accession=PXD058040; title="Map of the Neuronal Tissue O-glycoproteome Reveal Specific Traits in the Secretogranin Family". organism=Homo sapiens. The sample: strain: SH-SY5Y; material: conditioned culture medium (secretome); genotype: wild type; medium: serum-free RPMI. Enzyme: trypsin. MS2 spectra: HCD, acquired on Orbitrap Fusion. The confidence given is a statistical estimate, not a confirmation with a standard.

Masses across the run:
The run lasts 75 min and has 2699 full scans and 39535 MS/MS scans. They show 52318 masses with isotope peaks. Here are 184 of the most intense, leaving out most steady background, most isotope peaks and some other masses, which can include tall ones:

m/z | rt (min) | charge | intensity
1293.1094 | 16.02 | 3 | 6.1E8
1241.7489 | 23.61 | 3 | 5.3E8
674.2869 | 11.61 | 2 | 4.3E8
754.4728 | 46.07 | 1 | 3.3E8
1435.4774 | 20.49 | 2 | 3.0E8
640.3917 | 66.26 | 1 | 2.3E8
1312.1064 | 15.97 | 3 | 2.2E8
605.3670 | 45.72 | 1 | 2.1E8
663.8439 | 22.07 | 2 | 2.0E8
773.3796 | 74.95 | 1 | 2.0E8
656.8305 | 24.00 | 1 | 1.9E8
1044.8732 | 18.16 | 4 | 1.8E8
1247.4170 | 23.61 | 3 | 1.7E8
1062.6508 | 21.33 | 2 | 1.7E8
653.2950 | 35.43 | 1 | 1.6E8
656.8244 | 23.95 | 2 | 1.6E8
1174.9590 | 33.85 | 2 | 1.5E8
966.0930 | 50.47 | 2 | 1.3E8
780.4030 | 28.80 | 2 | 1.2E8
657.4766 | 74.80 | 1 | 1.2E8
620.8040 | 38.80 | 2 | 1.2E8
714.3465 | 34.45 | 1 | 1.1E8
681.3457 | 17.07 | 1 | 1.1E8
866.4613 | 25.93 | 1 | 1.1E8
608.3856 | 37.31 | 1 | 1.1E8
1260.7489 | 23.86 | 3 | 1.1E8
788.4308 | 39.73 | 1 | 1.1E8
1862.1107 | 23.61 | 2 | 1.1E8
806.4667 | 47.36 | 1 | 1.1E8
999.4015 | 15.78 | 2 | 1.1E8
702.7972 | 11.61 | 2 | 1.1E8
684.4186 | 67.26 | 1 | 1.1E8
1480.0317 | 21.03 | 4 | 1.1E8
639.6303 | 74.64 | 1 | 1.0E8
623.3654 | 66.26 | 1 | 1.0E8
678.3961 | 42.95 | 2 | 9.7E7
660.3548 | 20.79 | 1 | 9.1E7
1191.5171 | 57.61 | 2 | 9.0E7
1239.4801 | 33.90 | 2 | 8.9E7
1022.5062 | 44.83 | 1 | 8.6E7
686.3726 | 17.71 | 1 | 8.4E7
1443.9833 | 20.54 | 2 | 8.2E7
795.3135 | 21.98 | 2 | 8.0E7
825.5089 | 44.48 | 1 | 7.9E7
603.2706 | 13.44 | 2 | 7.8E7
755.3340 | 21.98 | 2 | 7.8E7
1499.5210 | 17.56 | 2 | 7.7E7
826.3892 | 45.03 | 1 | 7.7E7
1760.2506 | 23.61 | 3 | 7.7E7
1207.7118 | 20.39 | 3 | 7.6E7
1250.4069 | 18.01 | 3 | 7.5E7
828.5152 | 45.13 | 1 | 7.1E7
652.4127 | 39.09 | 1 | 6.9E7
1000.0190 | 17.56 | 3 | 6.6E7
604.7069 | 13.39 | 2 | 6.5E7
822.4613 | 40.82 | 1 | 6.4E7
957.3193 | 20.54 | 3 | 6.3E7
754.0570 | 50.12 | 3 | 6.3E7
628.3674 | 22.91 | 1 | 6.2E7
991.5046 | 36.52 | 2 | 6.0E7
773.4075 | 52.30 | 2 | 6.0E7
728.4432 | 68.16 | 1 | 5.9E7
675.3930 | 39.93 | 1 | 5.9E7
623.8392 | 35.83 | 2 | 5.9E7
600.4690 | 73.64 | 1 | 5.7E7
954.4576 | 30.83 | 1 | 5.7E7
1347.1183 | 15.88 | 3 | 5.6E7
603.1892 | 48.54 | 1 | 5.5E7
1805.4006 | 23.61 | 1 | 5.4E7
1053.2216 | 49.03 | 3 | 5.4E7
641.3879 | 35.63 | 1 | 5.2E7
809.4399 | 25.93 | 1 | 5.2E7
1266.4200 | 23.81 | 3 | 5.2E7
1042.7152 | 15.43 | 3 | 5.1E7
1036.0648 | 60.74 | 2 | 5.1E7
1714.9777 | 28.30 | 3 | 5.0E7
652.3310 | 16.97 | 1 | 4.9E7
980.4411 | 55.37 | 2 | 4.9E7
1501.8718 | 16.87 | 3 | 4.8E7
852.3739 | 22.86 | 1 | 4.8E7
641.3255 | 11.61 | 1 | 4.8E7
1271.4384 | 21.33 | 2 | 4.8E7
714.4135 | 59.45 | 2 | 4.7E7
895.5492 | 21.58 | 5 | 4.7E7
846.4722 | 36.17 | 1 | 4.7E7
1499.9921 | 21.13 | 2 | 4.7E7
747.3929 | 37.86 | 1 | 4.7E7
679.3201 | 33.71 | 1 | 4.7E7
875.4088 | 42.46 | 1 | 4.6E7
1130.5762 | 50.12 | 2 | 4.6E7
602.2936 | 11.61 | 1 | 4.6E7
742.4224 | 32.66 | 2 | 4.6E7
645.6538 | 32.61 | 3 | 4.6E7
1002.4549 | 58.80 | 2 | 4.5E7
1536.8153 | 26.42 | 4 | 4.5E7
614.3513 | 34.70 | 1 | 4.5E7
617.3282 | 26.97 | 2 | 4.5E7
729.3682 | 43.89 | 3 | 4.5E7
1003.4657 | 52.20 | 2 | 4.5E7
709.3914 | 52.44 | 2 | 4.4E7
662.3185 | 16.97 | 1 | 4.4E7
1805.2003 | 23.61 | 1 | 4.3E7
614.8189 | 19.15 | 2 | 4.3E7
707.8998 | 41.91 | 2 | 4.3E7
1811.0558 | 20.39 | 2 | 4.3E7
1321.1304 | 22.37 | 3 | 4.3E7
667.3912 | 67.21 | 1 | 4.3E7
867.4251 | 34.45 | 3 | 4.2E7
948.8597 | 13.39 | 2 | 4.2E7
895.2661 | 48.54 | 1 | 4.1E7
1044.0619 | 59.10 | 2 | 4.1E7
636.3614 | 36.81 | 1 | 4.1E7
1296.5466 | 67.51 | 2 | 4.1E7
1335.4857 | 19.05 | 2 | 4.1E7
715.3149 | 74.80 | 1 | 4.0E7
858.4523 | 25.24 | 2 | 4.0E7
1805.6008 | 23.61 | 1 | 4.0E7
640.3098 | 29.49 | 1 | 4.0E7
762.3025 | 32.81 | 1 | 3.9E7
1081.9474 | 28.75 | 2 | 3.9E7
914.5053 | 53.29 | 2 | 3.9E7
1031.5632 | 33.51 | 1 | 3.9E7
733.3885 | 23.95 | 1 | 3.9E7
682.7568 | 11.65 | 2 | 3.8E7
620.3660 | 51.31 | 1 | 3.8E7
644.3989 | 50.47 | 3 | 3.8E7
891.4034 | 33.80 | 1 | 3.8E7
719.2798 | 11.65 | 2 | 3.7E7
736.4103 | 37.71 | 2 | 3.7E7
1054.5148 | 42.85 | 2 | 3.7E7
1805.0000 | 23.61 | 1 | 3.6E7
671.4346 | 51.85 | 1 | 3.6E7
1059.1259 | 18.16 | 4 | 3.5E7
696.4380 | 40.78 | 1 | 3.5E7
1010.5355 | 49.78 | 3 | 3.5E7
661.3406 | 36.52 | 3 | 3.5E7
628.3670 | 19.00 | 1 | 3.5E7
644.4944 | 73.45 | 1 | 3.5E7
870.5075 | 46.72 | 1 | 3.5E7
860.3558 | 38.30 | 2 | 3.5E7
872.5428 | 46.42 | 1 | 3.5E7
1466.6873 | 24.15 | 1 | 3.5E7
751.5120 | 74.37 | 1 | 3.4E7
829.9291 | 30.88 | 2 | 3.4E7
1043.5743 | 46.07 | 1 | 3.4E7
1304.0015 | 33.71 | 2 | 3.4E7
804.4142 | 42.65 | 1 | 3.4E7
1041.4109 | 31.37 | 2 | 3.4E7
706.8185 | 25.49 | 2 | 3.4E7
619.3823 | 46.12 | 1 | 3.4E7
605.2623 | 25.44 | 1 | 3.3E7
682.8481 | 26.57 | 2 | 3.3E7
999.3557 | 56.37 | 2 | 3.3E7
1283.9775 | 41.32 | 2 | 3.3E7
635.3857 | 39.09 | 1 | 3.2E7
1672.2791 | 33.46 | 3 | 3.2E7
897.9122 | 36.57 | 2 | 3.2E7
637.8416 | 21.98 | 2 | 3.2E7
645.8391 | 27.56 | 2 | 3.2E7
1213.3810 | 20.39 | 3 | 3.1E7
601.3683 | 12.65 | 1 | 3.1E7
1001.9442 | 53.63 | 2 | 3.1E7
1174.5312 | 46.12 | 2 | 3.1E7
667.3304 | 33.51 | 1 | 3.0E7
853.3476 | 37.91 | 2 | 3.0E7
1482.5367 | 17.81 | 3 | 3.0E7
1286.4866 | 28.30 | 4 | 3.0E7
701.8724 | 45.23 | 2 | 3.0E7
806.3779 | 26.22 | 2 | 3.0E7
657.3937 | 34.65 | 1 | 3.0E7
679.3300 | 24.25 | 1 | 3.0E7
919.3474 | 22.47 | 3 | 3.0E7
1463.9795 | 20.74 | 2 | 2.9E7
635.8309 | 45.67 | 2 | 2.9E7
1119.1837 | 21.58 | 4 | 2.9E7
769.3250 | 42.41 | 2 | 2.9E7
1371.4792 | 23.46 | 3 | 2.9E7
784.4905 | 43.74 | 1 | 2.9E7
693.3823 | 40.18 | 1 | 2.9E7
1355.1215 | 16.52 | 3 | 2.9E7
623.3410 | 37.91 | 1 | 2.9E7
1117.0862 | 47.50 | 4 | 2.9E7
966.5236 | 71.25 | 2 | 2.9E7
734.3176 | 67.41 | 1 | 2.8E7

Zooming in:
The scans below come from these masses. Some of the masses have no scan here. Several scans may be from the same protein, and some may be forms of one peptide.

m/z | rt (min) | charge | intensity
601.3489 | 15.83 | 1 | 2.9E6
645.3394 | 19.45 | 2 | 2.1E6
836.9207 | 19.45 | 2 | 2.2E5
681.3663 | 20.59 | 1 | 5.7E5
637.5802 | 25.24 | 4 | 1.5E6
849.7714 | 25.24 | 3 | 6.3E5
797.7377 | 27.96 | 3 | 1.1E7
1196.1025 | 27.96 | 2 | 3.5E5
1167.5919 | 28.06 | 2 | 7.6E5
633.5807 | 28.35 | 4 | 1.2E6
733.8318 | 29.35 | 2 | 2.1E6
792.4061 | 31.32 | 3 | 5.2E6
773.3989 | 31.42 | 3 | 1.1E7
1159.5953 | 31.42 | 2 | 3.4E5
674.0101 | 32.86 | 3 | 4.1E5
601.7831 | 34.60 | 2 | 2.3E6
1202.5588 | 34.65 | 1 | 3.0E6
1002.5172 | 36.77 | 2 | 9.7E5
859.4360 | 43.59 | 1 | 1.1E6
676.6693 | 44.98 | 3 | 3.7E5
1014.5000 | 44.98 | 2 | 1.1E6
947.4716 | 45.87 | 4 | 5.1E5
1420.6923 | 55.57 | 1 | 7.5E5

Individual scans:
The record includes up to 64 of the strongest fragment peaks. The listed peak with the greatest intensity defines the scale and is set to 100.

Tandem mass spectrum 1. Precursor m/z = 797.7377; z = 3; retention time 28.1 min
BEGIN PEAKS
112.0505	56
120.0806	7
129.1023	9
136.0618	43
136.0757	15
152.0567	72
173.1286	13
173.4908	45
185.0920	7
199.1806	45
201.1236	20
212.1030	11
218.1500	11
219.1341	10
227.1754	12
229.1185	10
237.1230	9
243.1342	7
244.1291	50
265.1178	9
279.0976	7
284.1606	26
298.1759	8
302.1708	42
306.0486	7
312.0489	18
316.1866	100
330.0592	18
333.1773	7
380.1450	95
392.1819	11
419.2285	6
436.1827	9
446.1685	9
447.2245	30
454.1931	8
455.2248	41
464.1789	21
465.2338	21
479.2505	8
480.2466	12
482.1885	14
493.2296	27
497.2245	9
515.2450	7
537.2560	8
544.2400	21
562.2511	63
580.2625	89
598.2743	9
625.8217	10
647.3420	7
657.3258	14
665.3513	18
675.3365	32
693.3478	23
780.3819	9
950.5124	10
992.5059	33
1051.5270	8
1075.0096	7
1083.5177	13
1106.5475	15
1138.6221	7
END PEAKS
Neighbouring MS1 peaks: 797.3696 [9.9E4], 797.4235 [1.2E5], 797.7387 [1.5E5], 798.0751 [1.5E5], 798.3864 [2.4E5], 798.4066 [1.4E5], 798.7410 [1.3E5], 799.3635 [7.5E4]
Best candidate: LIGDAAK(+57.02)NQVAM(+15.99)NPTNTVFDAK
Match probability: 25%
Next best: (+57.02)-LIGDAAKNQVAM(+15.99)NPTNTVFDAK (prob. 10%)
The doubt is over which residue is modified.
Protein: Heat shock cognate 71 kDa protein (HSPA8, P11142), if the peptide is right
Ion assignments (top candidate):
120.08	imm. F
129.10	y1-18
199.18	a2
201.12	y2-17
218.15	y2
227.18	b2
333.18	y3
480.25	y4
950.51	b9-18
992.51	y9
1106.55	y10
1138.62	b11

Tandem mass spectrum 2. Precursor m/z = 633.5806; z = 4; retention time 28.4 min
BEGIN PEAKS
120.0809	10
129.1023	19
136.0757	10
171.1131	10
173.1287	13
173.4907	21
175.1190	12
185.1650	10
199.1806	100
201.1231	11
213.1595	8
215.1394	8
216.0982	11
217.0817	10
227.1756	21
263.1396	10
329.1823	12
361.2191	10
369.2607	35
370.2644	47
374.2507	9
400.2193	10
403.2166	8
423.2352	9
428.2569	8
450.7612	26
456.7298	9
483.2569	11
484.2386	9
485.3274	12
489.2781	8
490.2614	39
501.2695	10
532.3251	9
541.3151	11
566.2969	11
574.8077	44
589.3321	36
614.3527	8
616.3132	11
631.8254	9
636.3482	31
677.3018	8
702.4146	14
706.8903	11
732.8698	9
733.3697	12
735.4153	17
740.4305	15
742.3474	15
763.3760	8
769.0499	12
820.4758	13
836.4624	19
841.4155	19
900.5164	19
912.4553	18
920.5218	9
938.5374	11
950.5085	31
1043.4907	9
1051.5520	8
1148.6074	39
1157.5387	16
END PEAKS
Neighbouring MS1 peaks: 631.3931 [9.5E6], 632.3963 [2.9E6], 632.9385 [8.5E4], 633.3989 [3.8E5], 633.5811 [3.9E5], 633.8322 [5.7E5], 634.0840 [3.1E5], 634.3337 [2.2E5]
Best candidate: (+57.02)-LIGDAAKNQVAMNPTNTVFDAKR
Match probability: 30%
Next best: LIGDAAK(+57.02)NQVAMNPTNTVFDAKR (prob. 25%)
The doubt is over which residue is modified.
Protein: Heat shock cognate 71 kDa protein (HSPA8, P11142), if the peptide is right
Ion assignments (top candidate):
120.08	imm. F
171.11	b1
175.12	y1
374.25	y3
489.28	y4
566.30	y10-17^2
574.81	y10^2
631.83	y11^2
636.35	y5
732.87	y13^2
733.37	y13^2 iso1
735.42	y6
836.46	y7
950.51	y8
1051.55	y9
1148.61	y10

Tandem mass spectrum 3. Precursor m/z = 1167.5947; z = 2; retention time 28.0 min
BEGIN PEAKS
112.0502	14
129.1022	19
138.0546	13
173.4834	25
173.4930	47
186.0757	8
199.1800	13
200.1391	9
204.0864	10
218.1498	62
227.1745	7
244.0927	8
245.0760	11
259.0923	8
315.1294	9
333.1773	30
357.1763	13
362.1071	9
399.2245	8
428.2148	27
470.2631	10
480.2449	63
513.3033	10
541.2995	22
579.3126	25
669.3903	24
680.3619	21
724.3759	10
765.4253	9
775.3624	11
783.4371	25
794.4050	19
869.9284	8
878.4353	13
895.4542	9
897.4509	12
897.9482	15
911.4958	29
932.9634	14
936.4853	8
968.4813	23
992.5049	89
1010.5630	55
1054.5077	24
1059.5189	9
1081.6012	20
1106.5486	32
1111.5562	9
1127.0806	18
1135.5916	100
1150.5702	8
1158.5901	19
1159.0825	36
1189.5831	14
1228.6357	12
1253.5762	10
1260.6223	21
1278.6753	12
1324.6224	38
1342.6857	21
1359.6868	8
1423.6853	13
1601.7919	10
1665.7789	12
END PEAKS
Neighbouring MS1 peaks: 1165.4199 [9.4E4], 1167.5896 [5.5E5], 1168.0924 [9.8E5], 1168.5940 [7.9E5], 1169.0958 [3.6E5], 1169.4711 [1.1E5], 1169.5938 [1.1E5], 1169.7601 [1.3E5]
Best candidate: LIGDAAKNQVAM(+15.99)NPTNTVFDAK
Match probability: 99%
Next best: none
Protein: Heat shock cognate 71 kDa protein (HSPA8, P11142)
Ion assignments:
129.10	y1-18
199.18	a2
200.14	y2-18
218.15	y2
227.17	b2
244.09	internal GDA
315.13	internal GDAA
333.18	y3
357.18	internal IGDA
399.22	b4
470.26	b5
480.24	y4
513.30	a6
541.30	b6
579.31	y5
669.39	b7
680.36	y6
765.43	b8-18
783.44	b8
794.41	y7
869.93	b17-17^2
878.44	b17^2
895.45	y8
897.45	y16^2
897.95	y16^2 iso1
911.50	b9
932.96	y17^2
936.49	y18-64^2
968.48	y18^2
992.50	y9
1010.56	b10
1054.51	y20^2
1081.60	b11
1106.55	y10
1135.59	p-64^2
1158.59	p-18^2
1159.08	p-17^2
1189.58	y11-64
1228.64	b12
1253.58	y11
1260.62	y12-64
1278.68	b13-64
1324.62	y12
1342.69	b13
1359.69	y13-64
1423.69	y13
1601.79	y15-64
1665.78	y15

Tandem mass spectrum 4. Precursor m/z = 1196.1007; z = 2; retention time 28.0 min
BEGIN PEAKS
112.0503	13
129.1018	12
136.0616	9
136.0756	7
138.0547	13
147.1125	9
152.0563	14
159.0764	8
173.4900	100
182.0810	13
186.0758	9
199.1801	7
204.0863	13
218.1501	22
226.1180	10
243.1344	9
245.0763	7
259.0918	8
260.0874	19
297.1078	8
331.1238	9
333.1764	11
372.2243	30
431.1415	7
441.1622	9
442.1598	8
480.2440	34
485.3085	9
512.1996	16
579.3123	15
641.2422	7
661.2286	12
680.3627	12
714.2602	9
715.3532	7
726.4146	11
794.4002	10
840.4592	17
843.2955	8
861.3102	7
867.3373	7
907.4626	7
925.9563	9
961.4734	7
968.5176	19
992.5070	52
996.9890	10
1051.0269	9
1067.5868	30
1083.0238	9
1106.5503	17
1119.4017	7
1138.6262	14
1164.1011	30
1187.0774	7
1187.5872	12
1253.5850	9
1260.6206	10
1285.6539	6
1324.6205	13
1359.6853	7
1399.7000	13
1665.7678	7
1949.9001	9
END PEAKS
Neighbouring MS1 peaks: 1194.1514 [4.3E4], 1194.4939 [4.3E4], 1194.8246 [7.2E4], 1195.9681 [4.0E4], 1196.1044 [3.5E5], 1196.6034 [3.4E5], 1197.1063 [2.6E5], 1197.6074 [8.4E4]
Against scan 3, this peptide measures about 57.01 Da heavier. Recurring here: that scan's y5, y6, y7, y9, y10, y11, y12 and y15. Moved by the same mass: scan 3's b7 to 726.41, b8 to 840.46, b9 to 968.52, b10 to 1067.59, b11 to 1138.63.
Best candidate: LIGDAAK(+57.02)NQVAM(+15.99)NPTNTVFDAK
Match probability: 75%
Next best: none
Protein: Heat shock cognate 71 kDa protein (HSPA8, P11142), if the peptide is right
Ion assignments:
129.10	y1-18
147.11	y1
199.18	a2
218.15	y2
333.18	y3
480.24	y4
579.31	y5
680.36	y6
726.41	b7
794.40	y7
840.46	b8
925.96	y16^2
961.47	y17^2
968.52	b9
992.51	y9
996.99	y18^2
1067.59	b10
1083.02	y20^2
1106.55	y10
1138.63	b11
1164.10	p-64^2
1187.59	p-17^2
1253.59	y11
1260.62	y12-64
1285.65	b12
1324.62	y12
1359.69	y13-64
1399.70	b13
1665.77	y15

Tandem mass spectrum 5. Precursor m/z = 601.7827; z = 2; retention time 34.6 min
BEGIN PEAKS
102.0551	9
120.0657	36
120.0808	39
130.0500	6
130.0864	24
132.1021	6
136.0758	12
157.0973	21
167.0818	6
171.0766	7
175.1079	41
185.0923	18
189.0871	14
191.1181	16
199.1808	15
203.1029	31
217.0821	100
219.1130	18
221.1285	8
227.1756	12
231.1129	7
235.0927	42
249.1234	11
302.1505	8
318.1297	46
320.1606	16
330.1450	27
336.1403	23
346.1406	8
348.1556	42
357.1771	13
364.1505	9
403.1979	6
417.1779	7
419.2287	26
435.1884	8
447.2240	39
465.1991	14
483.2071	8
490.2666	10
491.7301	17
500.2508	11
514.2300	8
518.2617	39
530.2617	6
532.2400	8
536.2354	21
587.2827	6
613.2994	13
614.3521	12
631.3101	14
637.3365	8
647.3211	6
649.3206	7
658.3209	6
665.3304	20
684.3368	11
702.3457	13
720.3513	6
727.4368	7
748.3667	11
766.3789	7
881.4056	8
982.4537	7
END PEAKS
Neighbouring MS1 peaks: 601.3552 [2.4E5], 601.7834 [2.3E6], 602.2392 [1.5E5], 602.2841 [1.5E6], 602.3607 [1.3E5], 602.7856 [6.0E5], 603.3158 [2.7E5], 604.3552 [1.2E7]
Best candidate: TTPSYVAFTDT
Match probability: 99%
Next best: none
Protein: Heat shock cognate 71 kDa protein (HSPA8, P11142) (or a close relative)
Ion assignments:
102.06	y1-18
120.07	y1
120.08	imm. F
136.08	imm. Y
175.11	a2
185.09	b2-18
191.12	internal AF-28
203.10	b2
217.08	y2-18
219.11	internal AF
221.13	internal FT-28
231.11	internal FT-18
235.09	y2
249.12	internal FT
302.15	internal AFT-18
318.13	y3-18
320.16	internal AFT
330.15	internal PSY-18
336.14	y3
346.14	internal FTD-18
348.16	internal PSY
364.15	internal FTD
419.23	internal VAFT
435.19	internal AFTD
447.22	internal PSYV
465.20	y4-18
483.21	y4
518.26	internal PSYVA
532.24	b5-18
536.24	y5-18
631.31	b6-18
649.32	b6
665.33	internal PSYVAF
702.35	b7-18
720.35	b7
982.45	y9-18

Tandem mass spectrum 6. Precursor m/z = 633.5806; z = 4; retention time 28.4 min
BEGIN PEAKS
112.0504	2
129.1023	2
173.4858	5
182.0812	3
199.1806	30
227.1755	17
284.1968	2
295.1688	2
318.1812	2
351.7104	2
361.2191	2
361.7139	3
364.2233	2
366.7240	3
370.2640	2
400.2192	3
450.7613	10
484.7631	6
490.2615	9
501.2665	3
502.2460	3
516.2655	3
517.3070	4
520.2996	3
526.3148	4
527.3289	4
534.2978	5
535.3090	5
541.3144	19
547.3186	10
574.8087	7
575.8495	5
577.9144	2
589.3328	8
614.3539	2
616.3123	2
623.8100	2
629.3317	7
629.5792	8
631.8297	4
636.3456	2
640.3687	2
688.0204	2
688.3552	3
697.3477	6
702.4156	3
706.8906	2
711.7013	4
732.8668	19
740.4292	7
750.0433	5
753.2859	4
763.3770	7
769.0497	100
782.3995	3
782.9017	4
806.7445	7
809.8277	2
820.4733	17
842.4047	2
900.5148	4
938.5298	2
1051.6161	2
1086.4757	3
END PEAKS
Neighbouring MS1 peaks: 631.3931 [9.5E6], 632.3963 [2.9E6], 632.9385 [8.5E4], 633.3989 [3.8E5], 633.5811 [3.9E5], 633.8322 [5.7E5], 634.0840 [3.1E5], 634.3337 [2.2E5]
Best candidate: LIGDAAK(+57.02)NQVAMNPTNTVFDAKR
Match probability: 55%
Next best: LIGD(+57.02)AAKNQVAMNPTNTVFDAKR (prob. 5%)
The doubt is over which residue is modified.
Protein: Heat shock cognate 71 kDa protein (HSPA8, P11142), if the peptide is right
Ion assignments (top candidate):
199.18	a2
227.18	b2
284.20	b3
484.76	b9^2
534.30	b10^2
574.81	y10^2
631.83	y11^2
636.35	y5
688.02	y18^3
688.36	y18^3 iso1
697.35	y12^2
711.70	y19^3
732.87	y13^2
750.04	y20^3
769.05	y21^3
782.40	y14^2
782.90	y14^2 iso1
806.74	y22^3

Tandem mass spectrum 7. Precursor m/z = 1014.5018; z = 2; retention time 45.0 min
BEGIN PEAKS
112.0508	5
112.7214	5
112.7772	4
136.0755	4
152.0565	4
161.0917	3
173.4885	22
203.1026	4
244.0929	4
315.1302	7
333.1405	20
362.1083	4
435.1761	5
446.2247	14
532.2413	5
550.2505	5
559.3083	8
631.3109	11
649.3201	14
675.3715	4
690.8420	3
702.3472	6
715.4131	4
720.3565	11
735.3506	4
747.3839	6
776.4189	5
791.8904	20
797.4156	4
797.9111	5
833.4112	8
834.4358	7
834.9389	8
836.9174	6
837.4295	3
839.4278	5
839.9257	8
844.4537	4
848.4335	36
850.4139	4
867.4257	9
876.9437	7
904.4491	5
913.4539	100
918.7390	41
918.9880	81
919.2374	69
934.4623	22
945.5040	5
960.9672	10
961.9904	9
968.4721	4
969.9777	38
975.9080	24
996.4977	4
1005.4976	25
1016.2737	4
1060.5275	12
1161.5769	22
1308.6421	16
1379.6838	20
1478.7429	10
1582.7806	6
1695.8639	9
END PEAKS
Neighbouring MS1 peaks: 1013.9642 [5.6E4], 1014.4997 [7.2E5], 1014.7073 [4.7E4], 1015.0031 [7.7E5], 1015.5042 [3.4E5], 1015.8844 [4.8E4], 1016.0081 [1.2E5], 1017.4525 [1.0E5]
Compared with scan 5, the neutral mass is about 825.44 Da heavier. Recurring here: that scan's b2, b6 and b7. Shifted by that mass: scan 5's y1 to 945.50 (y9 here), y2 to 1060.53 (y10 here), y3 to 1161.58 (y11 here), y4 to 1308.64 (y12 here).
Best candidate: TTPSYVAFTDTERLIGDAA
Match probability: 99%
Next best: none
Protein: Heat shock cognate 71 kDa protein (HSPA8, P11142) (or a close relative)
Ion assignments:
136.08	imm. Y
161.09	y2
203.10	b2
244.09	internal GDA
315.13	y4-18
333.14	y4
446.22	y5
532.24	b5-18
550.25	b5
559.31	y6
631.31	b6-18
649.32	b6
702.35	b7-18
715.41	y7
720.36	b7
735.35	b13^2
791.89	b14^2
839.43	b15-18^2
839.93	b15-17^2
844.45	y8
848.43	b15^2
867.43	b8
876.94	b16^2
904.45	y17-18^2
913.45	y17^2
934.46	b17^2
945.50	y9
960.97	b18-18^2
968.47	b9
969.98	b18^2
1005.50	p-18^2
1060.53	y10
1161.58	y11
1308.64	y12
1379.68	y13
1478.74	y14
1582.78	b14
1695.86	b15

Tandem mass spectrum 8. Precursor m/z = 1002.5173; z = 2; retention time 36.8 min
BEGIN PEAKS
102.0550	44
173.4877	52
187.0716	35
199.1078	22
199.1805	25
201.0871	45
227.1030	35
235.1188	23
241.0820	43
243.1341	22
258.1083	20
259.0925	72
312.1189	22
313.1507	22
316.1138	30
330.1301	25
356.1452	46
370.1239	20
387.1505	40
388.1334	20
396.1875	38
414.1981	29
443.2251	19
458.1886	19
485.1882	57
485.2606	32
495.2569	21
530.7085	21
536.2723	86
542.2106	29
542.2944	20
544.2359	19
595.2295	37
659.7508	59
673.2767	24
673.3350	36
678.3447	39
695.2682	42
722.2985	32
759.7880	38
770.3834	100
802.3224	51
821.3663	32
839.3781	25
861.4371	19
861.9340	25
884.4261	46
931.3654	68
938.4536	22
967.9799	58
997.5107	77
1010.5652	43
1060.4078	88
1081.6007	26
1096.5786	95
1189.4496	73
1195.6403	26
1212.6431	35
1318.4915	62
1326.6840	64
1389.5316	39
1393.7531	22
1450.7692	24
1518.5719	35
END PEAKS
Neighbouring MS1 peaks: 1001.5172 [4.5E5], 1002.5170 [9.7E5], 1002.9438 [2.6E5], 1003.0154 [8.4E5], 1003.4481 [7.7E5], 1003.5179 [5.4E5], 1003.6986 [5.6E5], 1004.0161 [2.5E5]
Best candidate: LIGDAAKNQVAMNPTNTVF
Match probability: 60%
Next best: none
Protein: Heat shock cognate 71 kDa protein (HSPA8, P11142), if the peptide is right
Ion assignments:
199.18	a2
678.34	y6
861.44	b17-18^2
861.93	b17-17^2
1010.57	b10
1081.60	b11
1212.64	b12
1326.68	b13

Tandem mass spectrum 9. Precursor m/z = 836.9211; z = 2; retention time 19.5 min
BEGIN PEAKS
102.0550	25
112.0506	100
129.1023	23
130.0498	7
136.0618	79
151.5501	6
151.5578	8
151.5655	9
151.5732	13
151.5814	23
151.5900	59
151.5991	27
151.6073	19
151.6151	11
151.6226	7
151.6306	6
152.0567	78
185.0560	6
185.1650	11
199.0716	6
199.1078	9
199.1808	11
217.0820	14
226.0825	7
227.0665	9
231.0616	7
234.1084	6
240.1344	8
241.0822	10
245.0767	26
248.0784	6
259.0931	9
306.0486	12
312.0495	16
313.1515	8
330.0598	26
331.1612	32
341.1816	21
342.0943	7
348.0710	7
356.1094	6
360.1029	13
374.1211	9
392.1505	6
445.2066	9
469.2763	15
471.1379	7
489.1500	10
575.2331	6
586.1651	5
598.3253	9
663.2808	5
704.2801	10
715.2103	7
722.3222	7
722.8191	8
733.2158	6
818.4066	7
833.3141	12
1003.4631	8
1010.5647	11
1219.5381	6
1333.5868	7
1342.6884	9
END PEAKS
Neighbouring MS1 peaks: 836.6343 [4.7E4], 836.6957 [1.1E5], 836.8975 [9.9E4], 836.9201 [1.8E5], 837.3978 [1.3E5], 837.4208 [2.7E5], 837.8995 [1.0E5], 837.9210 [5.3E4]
Compared with scan 3, the neutral mass is about 661.35 Da lighter. The peaks in common include that scan's b10 and b13. Shifted by that mass: that scan's y8 to 234.11 (y2 here), y9 to 331.16 (y3 here), y10 to 445.21 (y4 here), y12 to 663.28 (y6 here).
Best candidate: LIGDAAKNQVAM(+15.99)NPTN
Match probability: 65%
Next best: none
Protein: Heat shock cognate 71 kDa protein (HSPA8, P11142) (or a close relative), if the peptide is right
Ion assignments:
199.18	a2
217.08	y2-17
234.11	y2
313.15	y3-18
331.16	y3
445.21	y4
663.28	y6
1010.56	b10
1342.69	b13

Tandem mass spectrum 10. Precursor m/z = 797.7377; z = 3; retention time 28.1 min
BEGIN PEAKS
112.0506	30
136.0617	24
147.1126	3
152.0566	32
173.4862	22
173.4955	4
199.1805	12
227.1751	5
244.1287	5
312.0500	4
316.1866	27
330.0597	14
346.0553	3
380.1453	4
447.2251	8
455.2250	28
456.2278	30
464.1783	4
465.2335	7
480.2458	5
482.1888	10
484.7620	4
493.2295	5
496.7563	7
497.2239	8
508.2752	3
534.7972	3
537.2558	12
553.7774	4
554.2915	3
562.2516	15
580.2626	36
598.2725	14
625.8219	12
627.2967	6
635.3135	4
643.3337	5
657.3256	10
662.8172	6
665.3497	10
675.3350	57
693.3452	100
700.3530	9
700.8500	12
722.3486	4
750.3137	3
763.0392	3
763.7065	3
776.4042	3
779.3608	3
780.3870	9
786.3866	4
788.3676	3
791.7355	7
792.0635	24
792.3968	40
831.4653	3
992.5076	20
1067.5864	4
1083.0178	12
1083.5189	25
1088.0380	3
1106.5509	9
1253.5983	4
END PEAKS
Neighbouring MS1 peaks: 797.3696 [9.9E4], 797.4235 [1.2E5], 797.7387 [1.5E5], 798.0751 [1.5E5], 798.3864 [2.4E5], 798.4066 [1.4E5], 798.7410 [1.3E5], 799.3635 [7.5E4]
Best candidate: LIGDAAK(+57.02)NQVAM(+15.99)NPTNTVFDAK
Match probability: 35%
Next best: LIGD(+57.02)AAKNQVAM(+15.99)NPTNTVFDAK (prob. 5%)
The doubt is over which residue is modified.
Protein: Heat shock cognate 71 kDa protein (HSPA8, P11142), if the peptide is right
Ion assignments (top candidate):
147.11	y1
199.18	a2
227.18	b2
480.25	y4
484.76	b9^2
496.76	y9^2
553.78	y10^2
627.30	y11^2
643.33	b12^2
662.82	y12^2
700.35	b13^2
700.85	b13^2 iso1
722.35	y20^3
776.40	p-64^3
791.74	p-18^3
792.06	p-17^3
792.40	p-17^3 iso1
992.51	y9
1067.59	b10
1083.02	y20^2
1083.52	y20^2 iso1
1106.55	y10

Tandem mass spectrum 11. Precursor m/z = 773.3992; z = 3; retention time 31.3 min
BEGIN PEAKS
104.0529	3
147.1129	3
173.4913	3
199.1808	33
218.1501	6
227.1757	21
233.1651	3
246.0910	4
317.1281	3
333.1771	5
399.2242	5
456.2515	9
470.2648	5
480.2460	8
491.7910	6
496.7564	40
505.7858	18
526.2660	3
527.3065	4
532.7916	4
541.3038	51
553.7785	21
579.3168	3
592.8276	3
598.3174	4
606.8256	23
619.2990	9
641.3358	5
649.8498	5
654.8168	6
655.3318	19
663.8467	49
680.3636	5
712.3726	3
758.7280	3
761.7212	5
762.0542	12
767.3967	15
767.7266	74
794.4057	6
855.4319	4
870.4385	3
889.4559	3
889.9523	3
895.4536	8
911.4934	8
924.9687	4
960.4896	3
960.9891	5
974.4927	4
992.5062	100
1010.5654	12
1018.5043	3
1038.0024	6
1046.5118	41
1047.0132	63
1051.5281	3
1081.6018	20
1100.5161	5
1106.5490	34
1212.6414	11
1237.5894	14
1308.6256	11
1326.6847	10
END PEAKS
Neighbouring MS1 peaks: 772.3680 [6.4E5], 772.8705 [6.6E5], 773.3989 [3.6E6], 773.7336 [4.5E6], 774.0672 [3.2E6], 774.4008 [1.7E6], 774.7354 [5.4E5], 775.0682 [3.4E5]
Relative to scan 3, the neutral mass is about 16.00 Da lighter. Shared peaks include scan 3's y3, y4, y5, y6, y7, y8, y9 and y10. Shifted by that mass, divided by the ion's charge: that scan's b12 to 1212.64, b13 to 1326.68, b17^2 to 870.44, y11 to 1237.59, y12 to 1308.63.
Best candidate: LIGDAAKNQVAMNPTNTVFDAK
Match probability: 99%
Next best: none
Protein: Heat shock cognate 71 kDa protein (HSPA8, P11142)
Ion assignments:
104.05	imm. M
147.11	y1
199.18	a2
218.15	y2
227.18	b2
246.09	internal MN
317.13	internal AMN
333.18	y3
399.22	b4
456.25	b9^2
470.26	b5
480.25	y4
496.76	y9^2
505.79	b10^2
532.79	b11-17^2
541.30	b6
553.78	y10^2
579.32	y5
598.32	b12-17^2
606.83	b12^2
619.30	y11^2
654.82	y12^2
655.33	b13-17^2
663.85	b13^2
680.36	y6
712.37	b14^2
767.40	p-18^3
767.73	p-17^3
794.41	y7
870.44	b17^2
889.46	y16^2
889.95	y16^2 iso1
895.45	y8
911.49	b9
924.97	y17^2
960.49	y18^2
960.99	y18^2 iso1
974.49	y9-18
992.51	y9
1010.57	b10
1038.00	y20-17^2
1046.51	y20^2
1047.01	y20^2 iso1
1081.60	b11
1106.55	y10
1212.64	b12
1237.59	y11
1308.63	y12
1326.68	b13

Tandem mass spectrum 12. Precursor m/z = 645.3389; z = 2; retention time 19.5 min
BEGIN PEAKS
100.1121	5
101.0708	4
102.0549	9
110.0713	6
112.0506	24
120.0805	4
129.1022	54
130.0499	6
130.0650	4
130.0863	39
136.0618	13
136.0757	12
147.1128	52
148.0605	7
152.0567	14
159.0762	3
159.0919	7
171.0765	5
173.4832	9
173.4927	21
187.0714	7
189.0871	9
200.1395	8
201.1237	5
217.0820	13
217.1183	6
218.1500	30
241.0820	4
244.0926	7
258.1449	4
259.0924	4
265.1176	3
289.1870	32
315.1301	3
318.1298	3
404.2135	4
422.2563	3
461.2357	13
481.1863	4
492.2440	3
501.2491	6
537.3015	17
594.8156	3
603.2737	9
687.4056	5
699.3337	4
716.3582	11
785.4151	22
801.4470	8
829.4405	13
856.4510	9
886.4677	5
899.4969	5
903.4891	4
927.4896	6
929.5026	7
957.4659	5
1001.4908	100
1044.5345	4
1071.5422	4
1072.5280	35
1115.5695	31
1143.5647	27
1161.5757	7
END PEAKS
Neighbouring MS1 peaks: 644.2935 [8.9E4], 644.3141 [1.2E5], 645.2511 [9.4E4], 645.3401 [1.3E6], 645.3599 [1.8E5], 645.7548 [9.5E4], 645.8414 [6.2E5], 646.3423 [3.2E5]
Best candidate: TDTERLIGDAAK
Match probability: 99%
Next best: none
Protein: Heat shock cognate 71 kDa protein (HSPA8, P11142) (or a close relative)
Ion assignments:
102.05	imm. E
129.10	y1-18
130.09	y1-17
147.11	y1
159.08	internal DA-28
187.07	internal DA
189.09	a2
200.14	y2-18
201.12	y2-17
217.08	b2
218.15	y2
244.09	internal GDA
289.19	y3
315.13	internal GDAA
318.13	b3
404.21	y4
422.26	y8^2
461.24	y5
492.24	b9-18^2
501.25	b9^2
537.30	y10^2
594.82	y11^2
603.27	b5
687.41	y7
699.33	b6-17
716.36	b6
801.45	a7
829.44	b7
886.47	b8
1001.49	b9
1044.53	a10
1072.53	b10
1115.57	a11
1143.56	b11

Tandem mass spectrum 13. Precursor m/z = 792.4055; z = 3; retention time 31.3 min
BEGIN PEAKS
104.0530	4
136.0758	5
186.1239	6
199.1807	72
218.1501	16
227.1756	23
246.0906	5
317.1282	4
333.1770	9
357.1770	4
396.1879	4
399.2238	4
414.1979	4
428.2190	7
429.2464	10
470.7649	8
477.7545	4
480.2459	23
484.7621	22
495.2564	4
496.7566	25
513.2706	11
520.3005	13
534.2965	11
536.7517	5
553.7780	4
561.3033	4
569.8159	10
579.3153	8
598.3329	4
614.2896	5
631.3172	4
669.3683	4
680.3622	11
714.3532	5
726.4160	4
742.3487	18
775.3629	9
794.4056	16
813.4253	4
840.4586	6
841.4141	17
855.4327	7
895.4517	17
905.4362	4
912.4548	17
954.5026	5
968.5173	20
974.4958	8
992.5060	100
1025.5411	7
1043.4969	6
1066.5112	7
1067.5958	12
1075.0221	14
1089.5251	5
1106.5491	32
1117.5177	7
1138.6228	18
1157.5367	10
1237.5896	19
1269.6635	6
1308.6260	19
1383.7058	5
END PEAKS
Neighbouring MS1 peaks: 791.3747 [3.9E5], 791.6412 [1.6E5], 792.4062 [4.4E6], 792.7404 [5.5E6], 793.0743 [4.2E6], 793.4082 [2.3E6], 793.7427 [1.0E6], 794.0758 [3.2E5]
Against scan 11, this peptide measures about 57.02 Da heavier. The peaks in common include that scan's y7, y8, y9, y9^2, y10, y10^2, y11 and y12. Moved by the same mass, divided by the ion's charge: that scan's b9 to 968.52, b9^2 to 484.76, b10^2 to 534.30, b11 to 1138.62, b12 to 1269.66.
Best candidate: LIGDAAK(+57.02)NQVAMNPTNTVFDAK
Match probability: 70%
Next best: none
Protein: Heat shock cognate 71 kDa protein (HSPA8, P11142), if the peptide is right
Ion assignments:
104.05	imm. M
199.18	a2
218.15	y2
227.18	b2
246.09	internal MN
317.13	internal AMN
333.18	y3
357.18	internal IGDA
399.22	b4
414.20	internal PTNT
480.25	y4
484.76	b9^2
496.76	y9^2
513.27	internal PTNTV
534.30	b10^2
553.78	y10^2
561.30	y5-18
569.82	b11^2
579.32	y5
680.36	y6
726.42	b7
794.41	y7
840.46	b8
895.45	y8
968.52	b9
974.50	y9-18
992.51	y9
1066.51	y20-17^2
1075.02	y20^2
1089.53	y10-17
1106.55	y10
1138.62	b11
1237.59	y11
1269.66	b12
1308.63	y12
1383.71	b13

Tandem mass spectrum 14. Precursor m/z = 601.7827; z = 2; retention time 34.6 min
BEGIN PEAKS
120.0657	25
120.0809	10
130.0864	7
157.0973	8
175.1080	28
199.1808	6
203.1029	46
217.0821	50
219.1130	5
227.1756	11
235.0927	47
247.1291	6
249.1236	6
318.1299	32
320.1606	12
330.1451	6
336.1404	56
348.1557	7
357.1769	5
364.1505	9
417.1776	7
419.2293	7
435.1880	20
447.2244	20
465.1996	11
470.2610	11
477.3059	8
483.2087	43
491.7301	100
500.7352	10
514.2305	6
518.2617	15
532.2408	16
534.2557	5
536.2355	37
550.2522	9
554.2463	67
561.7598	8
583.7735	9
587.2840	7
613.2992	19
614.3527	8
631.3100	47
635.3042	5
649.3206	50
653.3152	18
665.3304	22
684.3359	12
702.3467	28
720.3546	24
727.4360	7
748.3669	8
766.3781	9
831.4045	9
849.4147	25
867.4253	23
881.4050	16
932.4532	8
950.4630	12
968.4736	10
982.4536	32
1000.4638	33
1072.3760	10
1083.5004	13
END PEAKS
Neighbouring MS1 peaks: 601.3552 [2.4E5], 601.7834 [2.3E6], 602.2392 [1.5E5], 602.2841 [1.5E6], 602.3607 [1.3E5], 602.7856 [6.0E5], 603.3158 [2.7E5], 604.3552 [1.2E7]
The same precursor as scan 5 and at about the same time. Recurring here: that scan's b2, b6, b7, y1, y2, y3 and y4.
Best candidate: TTPSYVAFTDT
Match probability: 99%
Next best: none
Protein: Heat shock cognate 71 kDa protein (HSPA8, P11142) (or a close relative)
Ion assignments:
120.07	y1
120.08	imm. F
175.11	a2
203.10	b2
217.08	y2-18
219.11	internal AF
235.09	y2
249.12	internal FT
318.13	y3-18
320.16	internal AFT
330.15	internal PSY-18
336.14	y3
348.16	internal PSY
364.15	internal FTD
419.23	internal VAFT
435.19	internal AFTD
447.22	internal PSYV
465.20	y4-18
483.21	y4
518.26	internal PSYVA
532.24	b5-18
536.24	y5-18
550.25	b5
554.25	y5
631.31	b6-18
635.30	y6-18
649.32	b6
653.32	y6
665.33	internal PSYVAF
702.35	b7-18
720.35	b7
849.41	b8-18
867.43	b8
950.46	b9-18
968.47	b9
982.45	y9-18
1000.46	y9
1083.50	b10

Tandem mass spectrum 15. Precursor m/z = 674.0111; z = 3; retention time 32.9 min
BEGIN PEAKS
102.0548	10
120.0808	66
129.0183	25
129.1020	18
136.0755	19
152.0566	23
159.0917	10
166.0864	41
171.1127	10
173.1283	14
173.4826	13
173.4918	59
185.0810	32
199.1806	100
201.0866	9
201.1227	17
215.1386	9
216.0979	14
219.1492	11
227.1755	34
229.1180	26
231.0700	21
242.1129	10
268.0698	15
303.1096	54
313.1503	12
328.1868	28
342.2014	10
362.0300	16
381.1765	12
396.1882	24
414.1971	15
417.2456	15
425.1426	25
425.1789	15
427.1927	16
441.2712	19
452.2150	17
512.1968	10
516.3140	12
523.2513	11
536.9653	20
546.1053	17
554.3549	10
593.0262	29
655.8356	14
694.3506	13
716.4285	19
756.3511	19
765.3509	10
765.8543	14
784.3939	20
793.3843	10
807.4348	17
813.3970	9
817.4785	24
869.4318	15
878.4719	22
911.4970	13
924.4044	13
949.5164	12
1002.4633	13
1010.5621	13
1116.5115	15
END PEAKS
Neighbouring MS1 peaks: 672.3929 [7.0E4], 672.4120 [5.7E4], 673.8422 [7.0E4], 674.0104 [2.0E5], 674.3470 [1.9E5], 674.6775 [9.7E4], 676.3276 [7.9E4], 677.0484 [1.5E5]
Relative to scan 3, this peptide measures about 314.16 Da lighter. Shared peaks include that scan's b2, b9 and b10. Shifted by that mass: scan 3's y4 to 166.09 (y1 here).
Best candidate: LIGDAAKNQVAM(+15.99)NPTNTVF
Match probability: 60%
Next best: none
Protein: Heat shock cognate 71 kDa protein (HSPA8, P11142), if the peptide is right
Ion assignments:
120.08	imm. F
166.09	y1
199.18	a2
227.18	b2
313.15	internal NPT
414.20	internal PTNT
427.19	internal NPTN
869.43	b17-18^2
911.50	b9
1010.56	b10

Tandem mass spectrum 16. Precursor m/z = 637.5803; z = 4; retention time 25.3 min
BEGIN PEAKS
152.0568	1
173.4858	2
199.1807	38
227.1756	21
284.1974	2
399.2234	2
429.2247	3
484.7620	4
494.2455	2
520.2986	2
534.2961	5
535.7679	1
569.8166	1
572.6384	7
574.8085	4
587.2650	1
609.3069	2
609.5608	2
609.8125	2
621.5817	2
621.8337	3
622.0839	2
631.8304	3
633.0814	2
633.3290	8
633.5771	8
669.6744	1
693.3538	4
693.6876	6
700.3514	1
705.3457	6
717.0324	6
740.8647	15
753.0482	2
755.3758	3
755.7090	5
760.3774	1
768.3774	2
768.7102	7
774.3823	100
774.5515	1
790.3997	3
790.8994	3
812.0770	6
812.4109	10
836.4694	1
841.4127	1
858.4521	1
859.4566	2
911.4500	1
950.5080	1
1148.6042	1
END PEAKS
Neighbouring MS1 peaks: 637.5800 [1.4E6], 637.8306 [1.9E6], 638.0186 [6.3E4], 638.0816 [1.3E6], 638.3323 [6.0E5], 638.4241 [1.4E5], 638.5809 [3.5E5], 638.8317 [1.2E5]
Best candidate: LIGDAAK(+57.02)NQVAM(+15.99)NPTNTVFDAKR
Match probability: 85%
Next best: none
Protein: Heat shock cognate 71 kDa protein (HSPA8, P11142)
Ion assignments:
199.18	a2
227.18	b2
284.20	b3
399.22	b4
484.76	b9^2
494.25	y13^3
534.30	b10^2
569.82	b11^2
574.81	y10^2
609.31	y22^4
609.56	y22^4 iso1
609.81	y22^4 iso2
621.58	p-64^4
621.83	p-64^4 iso1
622.08	p-64^4 iso2
631.83	y11^2
633.08	p-18^4
633.33	p-17^4
633.58	p-17^4 iso1
669.67	y17^3
693.35	y18^3
693.69	y18^3 iso1
700.35	b13^2
705.35	y12^2
717.03	y19^3
740.86	y13^2
755.38	y20^3
755.71	y20^3 iso1
774.38	y21^3
790.40	y14^2
790.90	y14^2 iso1
812.08	y22^3
812.41	y22^3 iso1
836.47	y7
911.45	y16^2
950.51	y8
1148.60	y10

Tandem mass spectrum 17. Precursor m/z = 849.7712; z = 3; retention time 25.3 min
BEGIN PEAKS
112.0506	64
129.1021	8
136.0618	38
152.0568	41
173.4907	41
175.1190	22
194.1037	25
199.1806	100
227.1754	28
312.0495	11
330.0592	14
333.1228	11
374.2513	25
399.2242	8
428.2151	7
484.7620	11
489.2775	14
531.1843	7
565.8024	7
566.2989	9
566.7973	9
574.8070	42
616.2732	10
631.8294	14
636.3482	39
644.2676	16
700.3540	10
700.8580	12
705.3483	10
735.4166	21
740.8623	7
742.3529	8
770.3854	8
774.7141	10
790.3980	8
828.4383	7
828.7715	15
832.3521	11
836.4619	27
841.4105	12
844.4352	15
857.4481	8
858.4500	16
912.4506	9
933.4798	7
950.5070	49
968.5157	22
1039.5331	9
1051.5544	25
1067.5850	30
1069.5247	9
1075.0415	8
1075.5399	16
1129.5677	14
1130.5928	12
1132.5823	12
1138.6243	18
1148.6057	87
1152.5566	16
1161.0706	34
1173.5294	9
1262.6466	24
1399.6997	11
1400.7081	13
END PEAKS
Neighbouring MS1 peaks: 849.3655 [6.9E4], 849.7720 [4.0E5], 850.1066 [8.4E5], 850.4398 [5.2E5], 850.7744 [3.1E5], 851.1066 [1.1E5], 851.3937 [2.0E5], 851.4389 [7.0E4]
The same neutral mass as scan 16, at another charge and at about the same time. The peaks in common include that scan's y7, y8, y10, y10^2, y11^2, y12^2, y13^2 and y14^2.
Best candidate: LIGDAAK(+57.02)NQVAM(+15.99)NPTNTVFDAKR
Match probability: 70%
Next best: none
Protein: Heat shock cognate 71 kDa protein (HSPA8, P11142), if the peptide is right
Ion assignments:
175.12	y1
199.18	a2
227.18	b2
333.12	internal AM(+15.99)N
374.25	y3
399.22	b4
484.76	b9^2
489.28	y4
565.80	y10-18^2
566.30	y10-17^2
566.80	y10-17^2 iso1
574.81	y10^2
631.83	y11^2
636.35	y5
700.35	b13^2
700.86	b13^2 iso1
705.35	y12^2
735.42	y6
740.86	y13^2
790.40	y14^2
828.44	p-64^3
828.77	p-64^3 iso1
836.46	y7
933.48	y8-17
950.51	y8
968.52	b9
1039.53	y18^2
1051.55	y9
1067.59	b10
1075.04	y19^2
1075.54	y19^2 iso1
1130.59	y10-18
1138.62	b11
1148.61	y10
1152.56	y21-17^2
1161.07	y21^2
1262.65	y11
1399.70	b13
1400.71	b13 iso1

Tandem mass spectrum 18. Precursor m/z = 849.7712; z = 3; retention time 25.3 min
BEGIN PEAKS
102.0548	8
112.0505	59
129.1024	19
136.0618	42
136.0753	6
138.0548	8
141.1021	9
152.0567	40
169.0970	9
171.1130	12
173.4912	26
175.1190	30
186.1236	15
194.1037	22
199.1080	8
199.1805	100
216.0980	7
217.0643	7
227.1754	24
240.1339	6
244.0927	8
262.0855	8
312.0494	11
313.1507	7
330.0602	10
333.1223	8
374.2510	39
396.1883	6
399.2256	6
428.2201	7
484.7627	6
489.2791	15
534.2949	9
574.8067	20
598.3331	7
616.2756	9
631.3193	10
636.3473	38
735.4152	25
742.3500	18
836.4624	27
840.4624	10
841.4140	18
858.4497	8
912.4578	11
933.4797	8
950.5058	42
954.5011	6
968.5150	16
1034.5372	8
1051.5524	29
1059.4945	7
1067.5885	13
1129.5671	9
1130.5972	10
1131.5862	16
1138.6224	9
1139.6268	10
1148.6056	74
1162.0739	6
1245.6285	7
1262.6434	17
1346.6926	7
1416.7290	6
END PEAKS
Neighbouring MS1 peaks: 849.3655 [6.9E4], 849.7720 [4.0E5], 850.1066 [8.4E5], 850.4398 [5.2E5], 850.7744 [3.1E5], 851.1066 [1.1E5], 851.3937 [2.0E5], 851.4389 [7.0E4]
Same neutral mass as scan 16, in a different charge state and at about the same time. Recurring here: scan 16's b2, b4, b9^2, b10^2, y7, y8, y10 and y10^2.
Best candidate: LIGDAAK(+57.02)NQVAM(+15.99)NPTNTVFDAKR
Match probability: 65%
Next best: (+57.02)-LIGDAAKNQVAM(+15.99)NPTNTVFDAKR (prob. 5%)
The doubt is over which residue is modified.
Protein: Heat shock cognate 71 kDa protein (HSPA8, P11142), if the peptide is right
Ion assignments (top candidate):
171.11	internal IG
175.12	y1
199.11	internal PT
199.18	a2
216.10	internal TN
227.18	b2
244.09	internal GDA
262.09	internal M(+15.99)N
313.15	internal NPT
333.12	internal AM(+15.99)N
374.25	y3
399.23	b4
484.76	b9^2
489.28	y4
534.29	b10^2
574.81	y10^2
636.35	y5
735.42	y6
836.46	y7
840.46	b8
933.48	y8-17
950.51	y8
968.52	b9
1051.55	y9
1067.59	b10
1130.60	y10-18
1131.59	y10-17
1138.62	b11
1139.63	b11 iso1
1148.61	y10
1245.63	y11-17
1262.64	y11
1416.73	y13-64

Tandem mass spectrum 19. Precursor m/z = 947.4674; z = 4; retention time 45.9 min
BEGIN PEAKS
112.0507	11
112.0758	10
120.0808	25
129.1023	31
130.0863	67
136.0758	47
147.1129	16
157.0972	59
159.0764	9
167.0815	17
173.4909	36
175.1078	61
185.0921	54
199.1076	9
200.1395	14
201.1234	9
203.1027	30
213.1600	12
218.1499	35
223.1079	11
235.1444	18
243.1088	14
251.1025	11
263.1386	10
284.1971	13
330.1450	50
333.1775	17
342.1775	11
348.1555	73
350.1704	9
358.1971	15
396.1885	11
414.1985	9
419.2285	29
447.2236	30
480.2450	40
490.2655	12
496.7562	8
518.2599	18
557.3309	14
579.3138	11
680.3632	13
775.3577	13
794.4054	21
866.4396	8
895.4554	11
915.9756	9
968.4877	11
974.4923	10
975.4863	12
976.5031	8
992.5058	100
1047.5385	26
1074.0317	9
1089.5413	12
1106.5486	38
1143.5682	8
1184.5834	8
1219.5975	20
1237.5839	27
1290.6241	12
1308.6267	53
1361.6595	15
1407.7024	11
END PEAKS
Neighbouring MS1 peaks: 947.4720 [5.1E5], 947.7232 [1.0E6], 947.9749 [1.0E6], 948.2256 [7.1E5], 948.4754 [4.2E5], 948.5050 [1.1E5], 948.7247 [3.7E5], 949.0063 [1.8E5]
Compared with scan 11, the neutral mass is about 1468.66 Da heavier. Recurring here: scan 11's y6, y7, y8, y9, y9^2, y10, y11 and y12.
Best candidate: TTPSYVAFTDTERLIGDAAKNQVAMNPTNTVFDAK
Match probability: 90%
Next best: none
Protein: Heat shock cognate 71 kDa protein (HSPA8, P11142)
Ion assignments:
120.08	imm. F
129.10	y1-18
130.09	y1-17
136.08	imm. Y
147.11	y1
175.11	a2
185.09	b2-18
199.11	internal TP
200.14	y2-18
201.12	y2-17
203.10	b2
218.15	y2
223.11	internal SY-28
235.14	internal YV-28
243.11	internal NQ
251.10	internal SY
263.14	internal YV
284.20	internal LIG
330.15	internal PSY-18
333.18	y3
342.18	internal NQV
348.16	internal PSY
350.17	internal SYV
414.20	internal PTNT
419.23	internal VAFT
447.22	internal PSYV
480.25	y4
496.76	y9^2
518.26	internal PSYVA
579.31	y5
680.36	y6
794.41	y7
895.46	y8
974.49	y9-18
975.49	y9-17
992.51	y9
1106.55	y10
1237.58	y11
1290.62	y12-18
1308.63	y12
1407.70	y13

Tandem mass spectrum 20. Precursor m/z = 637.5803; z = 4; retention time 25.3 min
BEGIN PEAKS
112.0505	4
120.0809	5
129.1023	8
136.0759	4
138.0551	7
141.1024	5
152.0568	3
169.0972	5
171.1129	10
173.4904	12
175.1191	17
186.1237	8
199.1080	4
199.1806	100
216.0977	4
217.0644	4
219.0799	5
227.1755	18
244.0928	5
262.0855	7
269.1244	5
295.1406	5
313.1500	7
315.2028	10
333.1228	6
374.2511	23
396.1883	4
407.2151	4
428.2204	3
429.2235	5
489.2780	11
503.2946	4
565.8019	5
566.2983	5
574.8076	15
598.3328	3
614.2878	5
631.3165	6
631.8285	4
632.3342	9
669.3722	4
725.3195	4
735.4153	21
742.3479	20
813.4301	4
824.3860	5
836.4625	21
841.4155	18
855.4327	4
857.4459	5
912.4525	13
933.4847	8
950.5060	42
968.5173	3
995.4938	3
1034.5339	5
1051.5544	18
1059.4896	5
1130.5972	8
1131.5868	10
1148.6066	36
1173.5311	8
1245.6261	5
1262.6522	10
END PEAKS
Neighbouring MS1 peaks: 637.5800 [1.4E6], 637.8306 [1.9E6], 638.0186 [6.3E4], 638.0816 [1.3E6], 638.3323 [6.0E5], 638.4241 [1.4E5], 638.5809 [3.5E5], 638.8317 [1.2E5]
Best candidate: LIGDAAK(+57.02)NQVAM(+15.99)NPTNTVFDAKR
Match probability: 35%
Next best: (+57.02)-LIGDAAKNQVAM(+15.99)NPTNTVFDAKR (prob. 20%)
The doubt is over which residue is modified.
Protein: Heat shock cognate 71 kDa protein (HSPA8, P11142), if the peptide is right
Ion assignments (top candidate):
120.08	imm. F
171.11	internal IG
175.12	y1
199.11	internal PT
199.18	a2
216.10	internal TN
219.08	internal AM(+15.99)
227.18	b2
244.09	internal GDA
262.09	internal M(+15.99)N
295.14	internal NPT-18
313.15	internal NPT
333.12	internal AM(+15.99)N
374.25	y3
489.28	y4
565.80	y10-18^2
566.30	y10-17^2
574.81	y10^2
631.83	y11^2
735.42	y6
836.46	y7
933.48	y8-17
950.51	y8
968.52	b9
995.49	y17-17^2
1034.53	y9-17
1051.55	y9
1130.60	y10-18
1131.59	y10-17
1148.61	y10
1245.63	y11-17
1262.65	y11

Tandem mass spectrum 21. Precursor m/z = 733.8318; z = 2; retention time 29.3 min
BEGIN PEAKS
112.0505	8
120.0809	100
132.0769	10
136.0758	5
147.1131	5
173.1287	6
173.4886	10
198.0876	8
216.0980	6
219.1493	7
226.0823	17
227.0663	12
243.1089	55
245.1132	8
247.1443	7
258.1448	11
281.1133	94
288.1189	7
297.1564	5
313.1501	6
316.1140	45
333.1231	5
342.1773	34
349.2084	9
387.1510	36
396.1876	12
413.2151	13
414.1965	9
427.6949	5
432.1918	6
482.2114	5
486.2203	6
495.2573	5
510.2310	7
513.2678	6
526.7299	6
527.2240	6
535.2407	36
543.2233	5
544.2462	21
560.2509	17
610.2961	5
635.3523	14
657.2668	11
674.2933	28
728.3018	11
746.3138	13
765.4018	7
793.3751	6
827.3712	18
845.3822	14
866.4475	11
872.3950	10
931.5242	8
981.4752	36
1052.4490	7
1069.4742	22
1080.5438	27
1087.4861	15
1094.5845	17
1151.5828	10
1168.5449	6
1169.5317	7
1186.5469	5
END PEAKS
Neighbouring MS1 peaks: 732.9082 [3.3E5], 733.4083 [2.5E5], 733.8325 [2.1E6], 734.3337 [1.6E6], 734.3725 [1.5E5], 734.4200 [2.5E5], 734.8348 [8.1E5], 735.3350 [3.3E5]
Best candidate: NQVAM(+15.99)NPTNTVFD
Match probability: 99%
Next best: none
Protein: Heat shock cognate 71 kDa protein (HSPA8, P11142)
Ion assignments:
120.08	imm. F
198.09	internal TN-18
216.10	internal TN
219.15	internal VF-28
226.08	b2-17
243.11	b2
247.14	internal VF
281.11	y2
313.15	internal NPT
333.12	internal AM(+15.99)N
342.18	b3
396.19	b4-17
413.22	b4
414.20	internal PTNT
432.19	internal VAM(+15.99)N
513.27	internal PTNTV
543.22	b5-17
560.25	b5
610.30	b6-64
657.27	b6-17
674.29	b6
793.38	y7
872.40	b8
1069.47	b10-18
1087.49	b10
1168.54	b11-18
1169.53	b11-17
1186.55	b11

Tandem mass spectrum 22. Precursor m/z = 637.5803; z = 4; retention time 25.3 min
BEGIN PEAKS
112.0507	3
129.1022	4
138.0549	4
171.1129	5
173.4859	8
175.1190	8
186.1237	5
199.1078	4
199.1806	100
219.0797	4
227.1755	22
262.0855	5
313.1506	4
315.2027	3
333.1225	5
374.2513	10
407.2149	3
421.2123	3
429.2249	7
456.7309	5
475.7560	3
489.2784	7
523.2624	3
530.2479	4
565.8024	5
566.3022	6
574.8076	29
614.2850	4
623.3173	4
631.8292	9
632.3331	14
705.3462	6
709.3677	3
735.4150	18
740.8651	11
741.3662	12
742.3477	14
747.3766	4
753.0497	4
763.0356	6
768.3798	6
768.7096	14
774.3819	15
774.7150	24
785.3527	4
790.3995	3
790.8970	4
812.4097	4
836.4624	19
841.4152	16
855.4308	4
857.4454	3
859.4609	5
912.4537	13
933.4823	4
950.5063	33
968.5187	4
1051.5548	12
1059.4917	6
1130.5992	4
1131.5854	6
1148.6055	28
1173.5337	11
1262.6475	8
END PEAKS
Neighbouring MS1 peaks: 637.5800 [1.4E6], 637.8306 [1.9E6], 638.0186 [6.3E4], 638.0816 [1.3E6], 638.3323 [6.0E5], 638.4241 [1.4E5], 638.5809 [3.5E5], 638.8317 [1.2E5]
Best candidate: (+57.02)-LIGDAAKNQVAM(+15.99)NPTNTVFDAKR
Match probability: 40%
Next best: LIGDAAK(+57.02)NQVAM(+15.99)NPTNTVFDAKR (prob. 30%)
The doubt is over which residue is modified.
Protein: Heat shock cognate 71 kDa protein (HSPA8, P11142), if the peptide is right
Ion assignments (top candidate):
171.11	b1
175.12	y1
313.15	internal NPT
333.12	internal AM(+15.99)N
374.25	y3
475.76	y8^2
489.28	y4
565.80	y10-18^2
566.30	y10-18^2 iso1
574.81	y10^2
623.32	y11-17^2
631.83	y11^2
632.33	y11^2 iso1
705.35	y12^2
735.42	y6
740.87	y13^2
741.37	y13^2 iso1
790.40	y14^2
790.90	b15-17^2
836.46	y7
933.48	y8-17
950.51	y8
968.52	b9
1051.55	y9
1130.60	y10-18
1131.59	y10-17
1148.61	y10
1262.65	y11

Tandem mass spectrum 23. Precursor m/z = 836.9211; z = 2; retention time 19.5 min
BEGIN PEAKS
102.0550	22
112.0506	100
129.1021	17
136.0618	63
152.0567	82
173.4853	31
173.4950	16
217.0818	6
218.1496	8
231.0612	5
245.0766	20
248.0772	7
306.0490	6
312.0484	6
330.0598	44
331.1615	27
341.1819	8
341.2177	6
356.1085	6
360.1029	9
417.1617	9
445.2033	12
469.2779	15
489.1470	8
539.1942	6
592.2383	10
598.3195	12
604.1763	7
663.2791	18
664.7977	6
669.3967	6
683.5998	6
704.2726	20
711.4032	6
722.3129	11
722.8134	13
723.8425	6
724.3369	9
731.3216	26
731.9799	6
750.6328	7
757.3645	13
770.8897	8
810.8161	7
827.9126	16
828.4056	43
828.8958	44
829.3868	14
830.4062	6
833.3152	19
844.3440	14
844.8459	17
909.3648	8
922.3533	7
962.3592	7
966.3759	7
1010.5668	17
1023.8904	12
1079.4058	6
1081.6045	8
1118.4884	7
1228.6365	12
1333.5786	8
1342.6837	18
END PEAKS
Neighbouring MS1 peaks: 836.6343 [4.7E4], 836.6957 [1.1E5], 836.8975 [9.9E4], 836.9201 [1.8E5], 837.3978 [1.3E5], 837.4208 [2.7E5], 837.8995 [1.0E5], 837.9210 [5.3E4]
Against scan 3, this peptide measures about 661.35 Da lighter. The peaks in common include scan 3's b7, b10, b11, b12 and b13. Moved by the same mass, divided by the ion's charge: scan 3's y9 to 331.16 (y3 here), y10 to 445.20 (y4 here), y11 to 592.24 (y5 here), y12 to 663.28 (y6 here), y20^2 to 723.84 (y14^2 here).
Best candidate: LIGDAAKNQVAM(+15.99)NPTN
Match probability: 85%
Next best: none
Protein: Heat shock cognate 71 kDa protein (HSPA8, P11142) (or a close relative)
Ion assignments:
217.08	y2-17
331.16	y3
445.20	y4
592.24	y5
663.28	y6
669.40	b7
723.84	y14^2
770.89	b15^2
827.91	p-18^2
828.41	p-17^2
1010.57	b10
1081.60	b11
1228.64	b12
1342.68	b13

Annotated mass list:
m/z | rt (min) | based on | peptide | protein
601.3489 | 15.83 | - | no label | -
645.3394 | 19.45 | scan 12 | TDTERLIGDAAK | HSPA8 (or a close relative)
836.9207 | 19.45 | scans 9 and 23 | LIGDAAKNQVAM(+15.99)NPTN | HSPA8 (or a close relative)
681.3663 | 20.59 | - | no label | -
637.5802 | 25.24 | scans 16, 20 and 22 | LIGDAAK(+57.02)NQVAM(+15.99)NPTNTVFDAKR | HSPA8
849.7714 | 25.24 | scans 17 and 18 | LIGDAAK(+57.02)NQVAM(+15.99)NPTNTVFDAKR (uncertain) | HSPA8, if the peptide is right
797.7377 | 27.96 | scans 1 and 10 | LIGDAAK(+57.02)NQVAM(+15.99)NPTNTVFDAK (only a guess) | HSPA8, if the peptide is right
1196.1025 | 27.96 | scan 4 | LIGDAAK(+57.02)NQVAM(+15.99)NPTNTVFDAK (uncertain) | HSPA8, if the peptide is right
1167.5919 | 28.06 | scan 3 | LIGDAAKNQVAM(+15.99)NPTNTVFDAK | HSPA8
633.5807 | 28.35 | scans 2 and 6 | LIGDAAK(+57.02)NQVAMNPTNTVFDAKR (uncertain) | HSPA8, if the peptide is right
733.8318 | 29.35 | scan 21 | NQVAM(+15.99)NPTNTVFD | HSPA8
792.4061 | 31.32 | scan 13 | LIGDAAK(+57.02)NQVAMNPTNTVFDAK (uncertain) | HSPA8, if the peptide is right
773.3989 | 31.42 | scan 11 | LIGDAAKNQVAMNPTNTVFDAK | HSPA8
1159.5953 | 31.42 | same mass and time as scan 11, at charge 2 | LIGDAAKNQVAMNPTNTVFDAK | HSPA8
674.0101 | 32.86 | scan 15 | LIGDAAKNQVAM(+15.99)NPTNTVF (uncertain) | HSPA8, if the peptide is right
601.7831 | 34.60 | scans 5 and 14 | TTPSYVAFTDT | HSPA8 (or a close relative)
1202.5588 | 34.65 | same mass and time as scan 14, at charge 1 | TTPSYVAFTDT | HSPA8 (or a close relative)
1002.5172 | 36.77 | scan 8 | LIGDAAKNQVAMNPTNTVF (uncertain) | HSPA8, if the peptide is right
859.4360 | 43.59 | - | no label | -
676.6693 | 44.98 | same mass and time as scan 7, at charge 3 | TTPSYVAFTDTERLIGDAA | HSPA8 (or a close relative)
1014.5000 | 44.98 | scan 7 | TTPSYVAFTDTERLIGDAA | HSPA8 (or a close relative)
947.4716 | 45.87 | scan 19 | TTPSYVAFTDTERLIGDAAKNQVAMNPTNTVFDAK | HSPA8
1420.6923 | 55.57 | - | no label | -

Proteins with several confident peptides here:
- Scans 3, 5, 7, 11, 12, 14, 16, 19, 21 and 23: 8 peptides of Heat shock cognate 71 kDa protein (HSPA8, P11142). These scans cover residues 37-72 of its 646 residues. 4 of the peptides could also come from a close relative. Scans 1, 2, 4, 6, 8, 9, 10, 13, 15, 17, 18, 20 and 22 may belong here too.